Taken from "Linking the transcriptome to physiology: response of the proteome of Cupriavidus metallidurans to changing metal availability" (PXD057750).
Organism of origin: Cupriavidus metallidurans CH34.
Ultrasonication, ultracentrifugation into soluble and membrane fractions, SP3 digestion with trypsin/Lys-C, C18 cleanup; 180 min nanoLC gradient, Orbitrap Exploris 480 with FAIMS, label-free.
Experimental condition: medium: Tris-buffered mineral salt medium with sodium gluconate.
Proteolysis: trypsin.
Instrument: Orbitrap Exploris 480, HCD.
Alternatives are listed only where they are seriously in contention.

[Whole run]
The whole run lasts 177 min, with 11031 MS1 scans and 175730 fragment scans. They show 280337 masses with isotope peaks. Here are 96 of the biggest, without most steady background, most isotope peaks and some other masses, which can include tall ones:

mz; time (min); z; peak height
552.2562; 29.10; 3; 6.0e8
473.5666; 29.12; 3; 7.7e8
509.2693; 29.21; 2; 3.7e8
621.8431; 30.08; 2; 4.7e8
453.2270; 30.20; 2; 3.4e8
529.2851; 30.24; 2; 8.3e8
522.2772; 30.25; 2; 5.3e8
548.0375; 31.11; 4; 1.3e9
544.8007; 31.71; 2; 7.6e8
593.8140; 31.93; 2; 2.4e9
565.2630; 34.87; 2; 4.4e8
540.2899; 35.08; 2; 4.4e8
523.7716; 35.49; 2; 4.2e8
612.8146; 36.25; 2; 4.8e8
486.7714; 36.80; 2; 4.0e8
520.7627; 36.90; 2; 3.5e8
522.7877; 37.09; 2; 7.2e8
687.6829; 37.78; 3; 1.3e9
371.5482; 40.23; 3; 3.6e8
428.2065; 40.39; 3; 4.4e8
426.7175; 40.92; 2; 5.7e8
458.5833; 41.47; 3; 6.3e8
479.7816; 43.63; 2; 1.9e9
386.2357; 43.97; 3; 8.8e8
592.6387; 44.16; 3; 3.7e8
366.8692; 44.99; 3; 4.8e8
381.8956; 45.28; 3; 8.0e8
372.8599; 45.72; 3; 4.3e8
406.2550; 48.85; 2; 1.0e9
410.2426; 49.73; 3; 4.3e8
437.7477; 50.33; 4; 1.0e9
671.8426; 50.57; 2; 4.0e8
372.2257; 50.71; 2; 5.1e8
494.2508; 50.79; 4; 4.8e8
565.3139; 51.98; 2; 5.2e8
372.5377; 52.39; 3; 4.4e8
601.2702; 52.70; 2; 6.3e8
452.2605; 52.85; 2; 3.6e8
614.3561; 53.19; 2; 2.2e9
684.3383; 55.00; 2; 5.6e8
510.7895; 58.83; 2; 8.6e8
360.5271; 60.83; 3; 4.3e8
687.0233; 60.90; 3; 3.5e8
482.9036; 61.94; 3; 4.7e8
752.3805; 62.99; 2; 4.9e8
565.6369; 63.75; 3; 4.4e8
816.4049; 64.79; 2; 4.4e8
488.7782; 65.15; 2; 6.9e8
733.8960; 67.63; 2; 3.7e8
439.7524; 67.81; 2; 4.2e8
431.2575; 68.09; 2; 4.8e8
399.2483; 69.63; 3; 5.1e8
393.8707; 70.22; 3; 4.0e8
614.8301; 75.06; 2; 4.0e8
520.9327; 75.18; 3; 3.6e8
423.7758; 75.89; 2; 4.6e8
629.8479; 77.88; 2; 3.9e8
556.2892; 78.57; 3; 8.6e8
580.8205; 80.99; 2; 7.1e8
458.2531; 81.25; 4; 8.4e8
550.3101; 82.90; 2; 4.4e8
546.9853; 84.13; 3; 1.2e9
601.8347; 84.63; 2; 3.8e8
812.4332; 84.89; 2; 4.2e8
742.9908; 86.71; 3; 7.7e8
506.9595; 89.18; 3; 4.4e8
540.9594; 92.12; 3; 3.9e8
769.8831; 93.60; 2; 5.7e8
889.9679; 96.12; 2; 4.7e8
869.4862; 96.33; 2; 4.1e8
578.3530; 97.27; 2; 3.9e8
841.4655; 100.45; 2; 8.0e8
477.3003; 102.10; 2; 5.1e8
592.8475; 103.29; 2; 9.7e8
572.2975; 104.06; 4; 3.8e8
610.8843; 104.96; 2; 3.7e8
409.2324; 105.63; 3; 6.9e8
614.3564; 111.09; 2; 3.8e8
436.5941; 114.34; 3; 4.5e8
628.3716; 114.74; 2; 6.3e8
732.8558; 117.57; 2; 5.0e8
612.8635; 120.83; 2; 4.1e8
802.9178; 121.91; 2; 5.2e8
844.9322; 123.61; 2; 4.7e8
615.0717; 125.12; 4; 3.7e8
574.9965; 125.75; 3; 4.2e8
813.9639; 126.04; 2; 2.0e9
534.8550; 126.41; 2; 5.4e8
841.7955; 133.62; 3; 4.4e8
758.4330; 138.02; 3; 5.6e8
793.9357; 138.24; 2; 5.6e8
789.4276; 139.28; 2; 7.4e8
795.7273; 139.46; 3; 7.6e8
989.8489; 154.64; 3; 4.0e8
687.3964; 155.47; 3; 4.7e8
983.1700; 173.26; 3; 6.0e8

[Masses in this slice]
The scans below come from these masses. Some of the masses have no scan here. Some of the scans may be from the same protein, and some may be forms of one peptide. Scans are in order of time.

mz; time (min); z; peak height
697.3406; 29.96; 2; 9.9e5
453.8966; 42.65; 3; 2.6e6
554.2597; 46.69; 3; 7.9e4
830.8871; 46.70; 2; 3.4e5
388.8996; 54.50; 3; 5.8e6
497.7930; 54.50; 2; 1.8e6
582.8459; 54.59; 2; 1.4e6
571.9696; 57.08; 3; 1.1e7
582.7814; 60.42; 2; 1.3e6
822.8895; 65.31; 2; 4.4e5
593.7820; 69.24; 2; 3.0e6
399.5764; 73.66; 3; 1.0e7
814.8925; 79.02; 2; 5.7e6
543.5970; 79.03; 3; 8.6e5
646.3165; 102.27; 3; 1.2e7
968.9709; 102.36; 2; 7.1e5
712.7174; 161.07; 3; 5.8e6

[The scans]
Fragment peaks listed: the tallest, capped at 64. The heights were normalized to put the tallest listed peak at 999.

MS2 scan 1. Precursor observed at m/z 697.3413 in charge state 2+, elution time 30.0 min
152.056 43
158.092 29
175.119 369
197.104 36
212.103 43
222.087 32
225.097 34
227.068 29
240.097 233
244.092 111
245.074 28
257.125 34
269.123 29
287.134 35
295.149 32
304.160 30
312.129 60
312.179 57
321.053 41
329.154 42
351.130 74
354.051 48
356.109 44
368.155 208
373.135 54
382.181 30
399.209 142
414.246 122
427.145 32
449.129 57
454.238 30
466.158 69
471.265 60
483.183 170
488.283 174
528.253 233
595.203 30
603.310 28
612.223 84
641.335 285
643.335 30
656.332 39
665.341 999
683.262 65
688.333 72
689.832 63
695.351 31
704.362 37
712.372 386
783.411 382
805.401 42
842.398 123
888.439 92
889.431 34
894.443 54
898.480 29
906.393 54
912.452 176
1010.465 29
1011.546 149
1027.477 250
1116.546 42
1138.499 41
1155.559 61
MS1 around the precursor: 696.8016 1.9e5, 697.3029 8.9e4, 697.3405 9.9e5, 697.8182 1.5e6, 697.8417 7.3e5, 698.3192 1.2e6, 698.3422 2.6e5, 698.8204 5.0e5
Explained peaks: 175.119 is y(1) +R | 304.160 is y(2) +E | 488.283 is y(4) +AL | 603.310 is y(5) +D | 704.362 is y(6) +T | 805.401 is y(7) +T | 329.154 is b(3) +GRD | 906.393 is b(8) | 158.092 is y(1)-NH3 | 287.134 is y(2)-NH3 | 888.439 is y(8)-CH4SO | 1116.546 is y(10)-CH4SO | 197.104 is b(2)-NH3 | 312.129 is b(3)-NH3 | 842.398 is b(8)-CH4SO | 1155.559 is b(11)-CH4SO | 665.341 is prec-CH4SO^2 | 688.333 is prec-H2O^2
Best candidate: GRDIM(+15.99)TTDALER
Confidence: confident
From: Glutamate synthase [NADPH] large chain (gltB, Q1LI91)

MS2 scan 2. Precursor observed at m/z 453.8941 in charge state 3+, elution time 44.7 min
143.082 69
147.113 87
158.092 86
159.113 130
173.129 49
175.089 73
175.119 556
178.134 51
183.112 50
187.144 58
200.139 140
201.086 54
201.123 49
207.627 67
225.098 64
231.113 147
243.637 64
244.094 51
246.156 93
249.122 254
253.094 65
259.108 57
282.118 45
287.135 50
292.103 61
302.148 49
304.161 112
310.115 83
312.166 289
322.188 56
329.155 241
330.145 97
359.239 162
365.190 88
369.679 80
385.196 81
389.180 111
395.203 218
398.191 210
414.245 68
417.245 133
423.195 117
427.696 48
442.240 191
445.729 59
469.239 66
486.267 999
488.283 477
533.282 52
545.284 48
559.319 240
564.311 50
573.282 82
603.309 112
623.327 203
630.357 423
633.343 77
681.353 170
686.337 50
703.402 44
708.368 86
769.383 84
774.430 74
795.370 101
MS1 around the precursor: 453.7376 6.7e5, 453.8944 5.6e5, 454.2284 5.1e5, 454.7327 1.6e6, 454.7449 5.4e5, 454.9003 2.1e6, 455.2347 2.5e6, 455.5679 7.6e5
Compared with scan 1, the neutral mass is about 34.01 Da lighter. The peaks in common include that scan's b(3), y(1), y(2), y(4) and y(5).
Explained peaks: 175.119 is y(1) +R | 304.161 is y(2) +E | 417.245 is y(3) +L | 488.283 is y(4) +A | 603.309 is y(5) +D | 329.155 is b(3) +GRD | 442.240 is b(4) +I | 573.282 is b(5) +M | 158.092 is y(1)-NH3 | 287.135 is y(2)-NH3 | 769.383 is y(7)-H2O | 385.196 is y(7)-H2O^2 | 427.696 is b(8)-H2O^2 | 414.245 is a(4) | 545.284 is a(5)
Best candidate: GRDIMTT(-18.01)DALER
Confidence: tentative
Also possible: GRDIMT(-18.01)TDALER - doubtful
The fragments leave the site open.
From: Glutamate synthase [NADPH] large chain (gltB, Q1LI91)

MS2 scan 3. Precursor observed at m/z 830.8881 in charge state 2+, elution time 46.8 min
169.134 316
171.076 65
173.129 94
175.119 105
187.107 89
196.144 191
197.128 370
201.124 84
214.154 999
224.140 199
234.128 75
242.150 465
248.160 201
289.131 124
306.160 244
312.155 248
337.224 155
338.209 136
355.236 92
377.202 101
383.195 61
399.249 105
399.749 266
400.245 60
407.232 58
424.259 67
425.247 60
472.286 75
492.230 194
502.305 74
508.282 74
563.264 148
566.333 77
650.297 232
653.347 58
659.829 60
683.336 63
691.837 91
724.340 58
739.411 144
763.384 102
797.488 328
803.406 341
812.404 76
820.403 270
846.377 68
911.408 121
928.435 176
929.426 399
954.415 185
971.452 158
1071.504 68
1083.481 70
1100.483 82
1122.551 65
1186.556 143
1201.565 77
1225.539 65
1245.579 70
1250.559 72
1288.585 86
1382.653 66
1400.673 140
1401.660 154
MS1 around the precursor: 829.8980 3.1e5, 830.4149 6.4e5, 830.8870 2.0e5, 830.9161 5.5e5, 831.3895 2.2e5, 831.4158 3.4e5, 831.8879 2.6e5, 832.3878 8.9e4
Explained peaks: 175.119 is y(1) +R | 472.286 is y(4) +PTV | 803.406 is y(7) +PM(+15.99)S | 1250.559 is y(11) | 312.155 is b(3) +DVP | 739.411 is y(7)-CH4SO | 1186.556 is y(11)-CH4SO | 187.107 is a(2)
Best candidate: DVPVDANM(+15.99)PM(+15.99)SPTVR
Confidence: fairly confident
From: Glutamate synthase [NADPH] large chain (gltB, Q1LI91)

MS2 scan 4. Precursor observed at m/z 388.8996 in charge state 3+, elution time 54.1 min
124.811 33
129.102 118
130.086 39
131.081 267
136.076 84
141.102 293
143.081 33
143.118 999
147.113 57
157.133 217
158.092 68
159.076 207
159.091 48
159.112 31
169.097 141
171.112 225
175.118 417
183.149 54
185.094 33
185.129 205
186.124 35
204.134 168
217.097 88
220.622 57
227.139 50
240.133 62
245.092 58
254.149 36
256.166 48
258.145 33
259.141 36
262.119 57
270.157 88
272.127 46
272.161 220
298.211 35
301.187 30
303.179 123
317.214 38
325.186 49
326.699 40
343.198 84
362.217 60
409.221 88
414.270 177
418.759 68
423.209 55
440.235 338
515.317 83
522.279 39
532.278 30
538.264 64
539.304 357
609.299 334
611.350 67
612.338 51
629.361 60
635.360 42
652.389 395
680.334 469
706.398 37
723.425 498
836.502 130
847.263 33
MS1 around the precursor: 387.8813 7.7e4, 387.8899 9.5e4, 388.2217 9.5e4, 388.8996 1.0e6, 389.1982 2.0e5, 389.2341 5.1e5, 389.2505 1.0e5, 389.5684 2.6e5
Explained peaks: 175.118 is y(1) +R | 303.179 is y(2) +Q | 440.235 is y(3) +H | 220.622 is y(3)^2 | 539.304 is y(4) +V | 270.157 is y(4)^2 | 652.389 is y(5) +L | 326.699 is y(5)^2 | 723.425 is y(6) +A | 362.217 is y(6)^2 | 836.502 is y(7) +L | 418.759 is y(7)^2 | 171.112 is b(2) +AV | 258.145 is b(3) +S | 158.092 is y(1)-NH3 | 423.209 is y(3)-NH3 | 522.279 is y(4)-NH3 | 635.360 is y(5)-NH3 | 706.398 is y(6)-NH3 | 240.133 is b(3)-H2O | 143.118 is a(2) | 131.081 is internal-SA-CO | 157.133 is internal-AL-CO | 159.076 is internal-SA | 185.129 is internal-AL | 254.149 is internal-SAL-H2O | 256.166 is internal-ALA | 272.161 is internal-SAL | 298.211 is internal-LAL | 343.198 is internal-SALA
Best candidate: AVSALALVHQR
Confidence: confident
From: Glutamate synthase [NADPH] large chain (gltB, Q1LI91)

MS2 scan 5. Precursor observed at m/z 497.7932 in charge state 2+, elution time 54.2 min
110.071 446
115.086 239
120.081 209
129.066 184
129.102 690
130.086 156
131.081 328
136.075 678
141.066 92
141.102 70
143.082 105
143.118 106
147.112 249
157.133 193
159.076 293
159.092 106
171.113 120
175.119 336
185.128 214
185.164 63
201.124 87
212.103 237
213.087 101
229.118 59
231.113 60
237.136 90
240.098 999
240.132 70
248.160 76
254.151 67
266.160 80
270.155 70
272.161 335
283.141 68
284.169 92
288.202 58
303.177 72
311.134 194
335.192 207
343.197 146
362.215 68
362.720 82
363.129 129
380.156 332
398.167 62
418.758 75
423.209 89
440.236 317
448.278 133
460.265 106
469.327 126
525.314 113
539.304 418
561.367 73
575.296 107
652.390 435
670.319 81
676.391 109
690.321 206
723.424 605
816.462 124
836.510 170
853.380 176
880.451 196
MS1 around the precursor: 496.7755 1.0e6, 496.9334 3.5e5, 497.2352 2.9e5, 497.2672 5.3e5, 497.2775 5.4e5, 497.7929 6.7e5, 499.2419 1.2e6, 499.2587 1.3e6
Relative to scan 4, this peptide measures about 170.11 Da lighter. The two peak together, so the shorter may have broken off the longer in the ion source. Shared peaks include scan 4's y(3), y(4), y(4)^2, y(5), y(6), y(6)^2, y(7) and y(7)^2.
Explained peaks: 175.119 is y(1) +R | 303.177 is y(2) +Q | 440.236 is y(3) +H | 539.304 is y(4) +V | 270.155 is y(4)^2 | 652.390 is y(5) +L | 723.424 is y(6) +A | 362.215 is y(6)^2 | 836.510 is y(7) +L | 418.758 is y(7)^2 | 159.076 is b(2) +SA | 272.161 is b(3) +L | 343.197 is b(4) +A | 423.209 is y(3)-NH3 | 141.066 is b(2)-H2O | 254.151 is b(3)-H2O | 131.081 is a(2) | 110.071 is Imm-H
Best candidate: SALALVHQR
Confidence: confident
From: Glutamate synthase [NADPH] large chain (gltB, Q1LI91)

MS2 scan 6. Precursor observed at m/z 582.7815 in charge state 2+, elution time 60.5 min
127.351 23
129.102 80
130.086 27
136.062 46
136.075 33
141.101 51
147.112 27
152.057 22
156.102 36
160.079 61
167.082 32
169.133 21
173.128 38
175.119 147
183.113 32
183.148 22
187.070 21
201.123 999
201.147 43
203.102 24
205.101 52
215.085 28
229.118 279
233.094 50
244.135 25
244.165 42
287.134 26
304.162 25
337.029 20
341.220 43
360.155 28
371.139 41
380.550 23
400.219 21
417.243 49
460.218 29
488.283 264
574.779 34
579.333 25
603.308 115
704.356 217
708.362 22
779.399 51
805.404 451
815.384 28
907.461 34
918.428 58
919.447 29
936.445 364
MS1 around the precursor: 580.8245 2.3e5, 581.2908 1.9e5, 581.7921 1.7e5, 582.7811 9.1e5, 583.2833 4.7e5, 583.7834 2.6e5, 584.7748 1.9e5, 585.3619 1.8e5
Compared with scan 1, this peptide measures about 229.12 Da lighter. The peaks in common include that scan's y(1), y(2), y(4), y(5), y(6) and y(7).
Explained peaks: 175.119 is y(1) +R | 304.162 is y(2) +E | 417.243 is y(3) +L | 488.283 is y(4) +A | 603.308 is y(5) +D | 704.356 is y(6) +T | 805.404 is y(7) +T | 936.445 is y(8) +M | 229.118 is b(2) +DI | 360.155 is b(3) +M | 287.134 is y(2)-NH3 | 400.219 is y(3)-NH3 | 918.428 is y(8)-H2O | 201.123 is a(2) | 187.070 is internal-DA | 203.102 is internal-TT | 205.101 is internal-MT-CO | 215.085 is internal-MT-H2O | 233.094 is internal-MT
Best candidate: DIMTTDALER
Confidence: confident
From: Glutamate synthase [NADPH] large chain (gltB, Q1LI91)

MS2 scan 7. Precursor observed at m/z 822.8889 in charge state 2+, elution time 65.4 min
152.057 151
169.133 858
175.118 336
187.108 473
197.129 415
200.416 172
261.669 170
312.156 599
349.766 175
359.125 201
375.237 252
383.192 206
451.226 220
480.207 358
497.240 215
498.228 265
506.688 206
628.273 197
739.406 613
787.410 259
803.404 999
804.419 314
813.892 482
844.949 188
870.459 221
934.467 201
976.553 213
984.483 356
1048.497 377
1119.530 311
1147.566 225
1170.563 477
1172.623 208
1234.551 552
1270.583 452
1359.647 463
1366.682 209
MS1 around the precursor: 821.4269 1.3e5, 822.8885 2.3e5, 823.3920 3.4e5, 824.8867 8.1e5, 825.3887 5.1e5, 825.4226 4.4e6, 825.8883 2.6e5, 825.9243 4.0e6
Compared with scan 3, this peptide measures about 16.00 Da lighter. Shared peaks include scan 3's b(3), y(1) and y(7). Moved by the same mass: scan 3's y(11) to 1234.551.
Explained peaks: 175.118 is y(1) +R | 375.237 is y(3) +TV | 803.404 is y(7) | 934.467 is y(8) +M | 1048.497 is y(9) +N | 1119.530 is y(10) +A | 1234.551 is y(11) +D | 312.156 is b(3) +DVP | 739.406 is y(7)-CH4SO | 1170.563 is y(11)-CH4SO | 1366.682 is y(13)-CH4SO | 187.108 is a(2) | 813.892 is prec-H2O^2 | 383.192 is internal-PVDA | 497.240 is internal-PVDAN | 628.273 is internal-PVDANM
Best candidate: DVPVDANMPM(+15.99)SPTVR
Confidence: leaning
Also possible: DVPVDANM(+15.99)PMSPTVR - doubtful
The fragments leave the site open.
From: Glutamate synthase [NADPH] large chain (gltB, Q1LI91)

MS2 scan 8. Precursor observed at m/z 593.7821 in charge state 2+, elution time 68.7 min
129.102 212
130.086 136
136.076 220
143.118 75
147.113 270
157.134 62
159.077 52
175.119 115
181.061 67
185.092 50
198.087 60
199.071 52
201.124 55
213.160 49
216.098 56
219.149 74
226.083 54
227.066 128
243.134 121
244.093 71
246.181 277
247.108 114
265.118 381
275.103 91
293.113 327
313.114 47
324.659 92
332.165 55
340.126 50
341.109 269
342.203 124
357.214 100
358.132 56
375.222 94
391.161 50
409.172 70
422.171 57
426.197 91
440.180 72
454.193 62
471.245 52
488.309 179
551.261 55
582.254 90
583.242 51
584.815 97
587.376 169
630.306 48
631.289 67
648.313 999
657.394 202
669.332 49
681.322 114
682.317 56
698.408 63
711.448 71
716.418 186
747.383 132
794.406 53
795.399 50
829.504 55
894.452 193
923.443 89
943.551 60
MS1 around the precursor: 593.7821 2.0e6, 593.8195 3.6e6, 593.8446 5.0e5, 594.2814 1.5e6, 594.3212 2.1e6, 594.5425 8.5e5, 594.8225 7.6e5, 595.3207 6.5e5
Explained peaks: 175.119 is y(1) +R | 551.261 is y(5) | 648.313 is y(6) +P | 324.659 is y(6)^2 | 747.383 is y(7) +V | 894.452 is y(8) +F | 293.113 is b(2) +EY | 440.180 is b(3) +F | 630.306 is y(6)-H2O | 631.289 is y(6)-NH3 | 275.103 is b(2)-H2O | 422.171 is b(3)-H2O | 265.118 is a(2) | 136.076 is Imm-Y
Best candidate: EYFVPSMSAR
Confidence: confident
From: Glutamate synthase [NADPH] large chain (gltB, Q1LI91)
Further peaks fit a co-eluting peptide: QDNLEVLEVK (2+, m/z 593.82): 147.113 is y(1) | 244.093 is b(2) | 246.181 is y(2) | 358.132 is b(3) | 375.222 is y(3) | 488.309 is y(4) | 587.376 is y(5) | 716.418 is y(6) | 829.504 is y(7) | 943.551 is y(8)

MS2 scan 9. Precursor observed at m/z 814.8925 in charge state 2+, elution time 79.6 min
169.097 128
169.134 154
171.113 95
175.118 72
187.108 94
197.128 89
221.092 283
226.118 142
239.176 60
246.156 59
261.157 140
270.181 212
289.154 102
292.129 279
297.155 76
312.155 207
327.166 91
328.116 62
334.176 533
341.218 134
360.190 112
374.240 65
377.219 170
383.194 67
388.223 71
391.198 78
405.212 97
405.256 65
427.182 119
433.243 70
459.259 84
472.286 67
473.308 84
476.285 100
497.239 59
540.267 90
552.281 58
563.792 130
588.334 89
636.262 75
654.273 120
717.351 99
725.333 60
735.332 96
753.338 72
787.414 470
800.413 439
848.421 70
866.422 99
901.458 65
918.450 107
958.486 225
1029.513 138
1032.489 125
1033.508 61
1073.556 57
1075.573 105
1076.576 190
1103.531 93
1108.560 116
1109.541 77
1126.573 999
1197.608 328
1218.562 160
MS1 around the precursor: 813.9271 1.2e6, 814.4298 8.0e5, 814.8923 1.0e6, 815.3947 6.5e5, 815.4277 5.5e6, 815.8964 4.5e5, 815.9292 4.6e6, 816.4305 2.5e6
Against scan 3, this peptide measures about 31.99 Da lighter. The peaks in common include scan 3's b(3), y(1) and y(4). Shifted by that mass: that scan's y(11) to 1218.562.
Explained peaks: 175.118 is y(1) +R | 472.286 is y(4) +PTV | 787.414 is y(7) +PMS | 918.450 is y(8) +M | 1032.489 is y(9) +N | 1103.531 is y(10) +A | 1218.562 is y(11) +D | 312.155 is b(3) +DVP | 187.108 is a(2)
Best candidate: DVPVDANMPMSPTVR
Confidence: confident
From: Glutamate synthase [NADPH] large chain (gltB, Q1LI91)

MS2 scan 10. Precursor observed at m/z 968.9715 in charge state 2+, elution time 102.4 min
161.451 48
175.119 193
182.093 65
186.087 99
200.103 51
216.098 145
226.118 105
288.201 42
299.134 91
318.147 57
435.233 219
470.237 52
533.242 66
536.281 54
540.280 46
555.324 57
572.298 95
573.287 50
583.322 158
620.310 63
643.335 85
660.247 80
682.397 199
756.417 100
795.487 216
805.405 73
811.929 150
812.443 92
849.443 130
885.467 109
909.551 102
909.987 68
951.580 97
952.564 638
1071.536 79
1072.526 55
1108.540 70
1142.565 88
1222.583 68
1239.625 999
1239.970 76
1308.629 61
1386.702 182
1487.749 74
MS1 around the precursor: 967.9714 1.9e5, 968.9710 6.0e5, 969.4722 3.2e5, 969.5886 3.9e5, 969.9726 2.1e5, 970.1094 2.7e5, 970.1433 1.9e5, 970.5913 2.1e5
Explained peaks: 175.119 is y(1) +R | 435.233 is y(3) +PY | 572.298 is y(4) +H | 643.335 is y(5) +A | 756.417 is y(6) +L | 885.467 is y(7) +E | 1071.536 is y(8) +W | 536.281 is y(8)^2 | 1142.565 is y(9) +A | 1239.625 is y(10) +P | 620.310 is y(10)^2 | 1386.702 is y(11) +F | 1487.749 is y(12) +T | 1222.583 is y(10)-NH3 | 318.147 is b(3)-H2O | 533.242 is b(5)-H2O | 216.098 is internal-TN
Best candidate: FSTNTFPAWELAHPYR
Confidence: confident
From: Glutamate synthase [NADPH] large chain (gltB, Q1LI91)

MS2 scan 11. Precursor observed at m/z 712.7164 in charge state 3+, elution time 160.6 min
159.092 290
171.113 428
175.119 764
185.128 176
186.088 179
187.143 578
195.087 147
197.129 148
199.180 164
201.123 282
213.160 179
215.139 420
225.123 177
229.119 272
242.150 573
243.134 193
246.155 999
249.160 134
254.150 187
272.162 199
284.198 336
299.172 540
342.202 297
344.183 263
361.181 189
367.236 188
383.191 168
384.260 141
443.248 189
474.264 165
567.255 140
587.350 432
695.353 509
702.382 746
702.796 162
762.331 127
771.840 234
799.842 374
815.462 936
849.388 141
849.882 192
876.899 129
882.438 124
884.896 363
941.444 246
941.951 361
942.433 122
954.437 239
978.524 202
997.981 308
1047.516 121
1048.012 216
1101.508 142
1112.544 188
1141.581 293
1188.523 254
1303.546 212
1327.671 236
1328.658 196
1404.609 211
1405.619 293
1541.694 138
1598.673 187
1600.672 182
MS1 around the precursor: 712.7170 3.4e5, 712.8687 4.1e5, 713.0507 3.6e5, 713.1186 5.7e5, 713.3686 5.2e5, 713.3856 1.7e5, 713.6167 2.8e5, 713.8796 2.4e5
Explained peaks: 175.119 is y(1) +R | 246.155 is y(2) +A | 361.181 is y(3) +D | 474.264 is y(4) +L | 587.350 is y(5) +L | 702.382 is y(6) +D | 815.462 is y(7) +L | 978.524 is y(8) +Y | 1141.581 is y(9) +Y | 1327.671 is y(11) +GE | 171.113 is b(2) +GL | 284.198 is b(3) +L | 342.202 is internal-LDL
Best candidate: GLLLANQVGEYYLDLLDAR
Confidence: confident
From: Glutamate synthase [NADPH] large chain (gltB, Q1LI91)
Further peaks fit a co-eluting peptide: LQGITLEVIIAVGHTDSFGSDKYNDR (4+, m/z 712.87): 242.150 is b(2) | 299.172 is b(3) | 567.255 is y(4) | 1188.523 is y(10) | 1303.546 is y(11) | 1404.609 is y(12) | 1598.673 is y(14)

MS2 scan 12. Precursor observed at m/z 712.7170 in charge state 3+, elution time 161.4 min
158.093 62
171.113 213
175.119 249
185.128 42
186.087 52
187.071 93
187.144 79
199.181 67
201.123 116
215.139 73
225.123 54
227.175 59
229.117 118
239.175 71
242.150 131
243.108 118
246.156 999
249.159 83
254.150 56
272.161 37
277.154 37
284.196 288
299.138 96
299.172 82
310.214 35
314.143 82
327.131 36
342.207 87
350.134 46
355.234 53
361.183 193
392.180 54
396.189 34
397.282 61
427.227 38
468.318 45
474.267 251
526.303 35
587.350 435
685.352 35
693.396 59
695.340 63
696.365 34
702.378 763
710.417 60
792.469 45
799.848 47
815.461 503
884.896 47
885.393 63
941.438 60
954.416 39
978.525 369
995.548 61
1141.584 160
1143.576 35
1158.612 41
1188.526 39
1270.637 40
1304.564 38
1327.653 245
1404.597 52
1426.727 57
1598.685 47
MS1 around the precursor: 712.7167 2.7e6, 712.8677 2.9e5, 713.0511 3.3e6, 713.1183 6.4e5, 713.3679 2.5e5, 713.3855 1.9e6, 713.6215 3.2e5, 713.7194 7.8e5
The same precursor as scan 11. Shared peaks include that scan's y(3), y(4), y(5), y(6), y(7), y(8), y(9) and y(11).
Explained peaks: 175.119 is y(1) +R | 246.156 is y(2) +A | 361.183 is y(3) +D | 474.267 is y(4) +L | 587.350 is y(5) +L | 702.378 is y(6) +D | 815.461 is y(7) +L | 978.525 is y(8) +Y | 1141.584 is y(9) +Y | 1270.637 is y(10) +E | 1327.653 is y(11) +G | 1426.727 is y(12) +V | 171.113 is b(2) +GL | 284.196 is b(3) +L | 397.282 is b(4) +L | 468.318 is b(5) +A | 710.417 is b(7) +NQ | 995.548 is b(10) +VGE | 1158.612 is b(11) +Y | 158.093 is y(1)-NH3 | 685.352 is y(6)-NH3 | 693.396 is b(7)-NH3 | 185.128 is internal-LA | 186.087 is internal-AN | 187.071 is internal-GE | 199.181 is internal-LL-CO | 201.123 is internal-LD-CO | 227.175 is internal-LL | 229.117 is internal-LD | 243.108 is internal-NQ | 249.159 is internal-YL-CO | 277.154 is internal-YL | 299.138 is internal-YY-CO | 314.143 is internal-ANQ | 327.131 is internal-YY | 350.134 is internal-GEY | 392.180 is internal-YLD | 427.227 is internal-LANQ
Best candidate: GLLLANQVGEYYLDLLDAR
Confidence: confident
From: Glutamate synthase [NADPH] large chain (gltB, Q1LI91)
Further peaks fit a co-eluting peptide: LQGITLEVIIAVGHTDSFGSDKYNDR (4+, m/z 712.87): 242.150 is b(2) | 299.172 is b(3) | 1188.526 is y(10) | 1404.597 is y(12) | 1598.685 is y(14)

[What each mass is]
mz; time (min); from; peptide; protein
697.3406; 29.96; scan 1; GRDIM(+15.99)TTDALER; gltB
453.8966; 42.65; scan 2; GRDIMTT(-18.01)DALER (site uncertain); gltB
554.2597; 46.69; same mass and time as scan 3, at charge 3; DVPVDANM(+15.99)PM(+15.99)SPTVR; gltB
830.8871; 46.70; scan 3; DVPVDANM(+15.99)PM(+15.99)SPTVR; gltB
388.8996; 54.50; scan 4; AVSALALVHQR; gltB
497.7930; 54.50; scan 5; SALALVHQR; gltB
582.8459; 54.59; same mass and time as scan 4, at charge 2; AVSALALVHQR; gltB
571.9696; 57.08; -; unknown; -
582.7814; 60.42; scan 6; DIMTTDALER; gltB
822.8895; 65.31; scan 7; DVPVDANMPM(+15.99)SPTVR (site uncertain); gltB
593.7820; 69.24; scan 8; EYFVPSMSAR; gltB
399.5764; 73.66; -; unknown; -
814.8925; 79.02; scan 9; DVPVDANMPMSPTVR; gltB
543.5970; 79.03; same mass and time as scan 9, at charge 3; DVPVDANMPMSPTVR; gltB
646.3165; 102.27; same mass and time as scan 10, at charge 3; FSTNTFPAWELAHPYR; gltB
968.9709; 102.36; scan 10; FSTNTFPAWELAHPYR; gltB
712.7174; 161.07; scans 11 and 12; GLLLANQVGEYYLDLLDAR; gltB

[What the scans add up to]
- Scans 1, 2, 3, 4, 5, 6, 7, 8, 9, 10, 11 and 12: 8 peptides of Glutamate synthase [NADPH] large chain (gltB, Q1LI91). These scans cover residues 181-195, 209-220, 243-252 and 258-303 of its 1631 residues.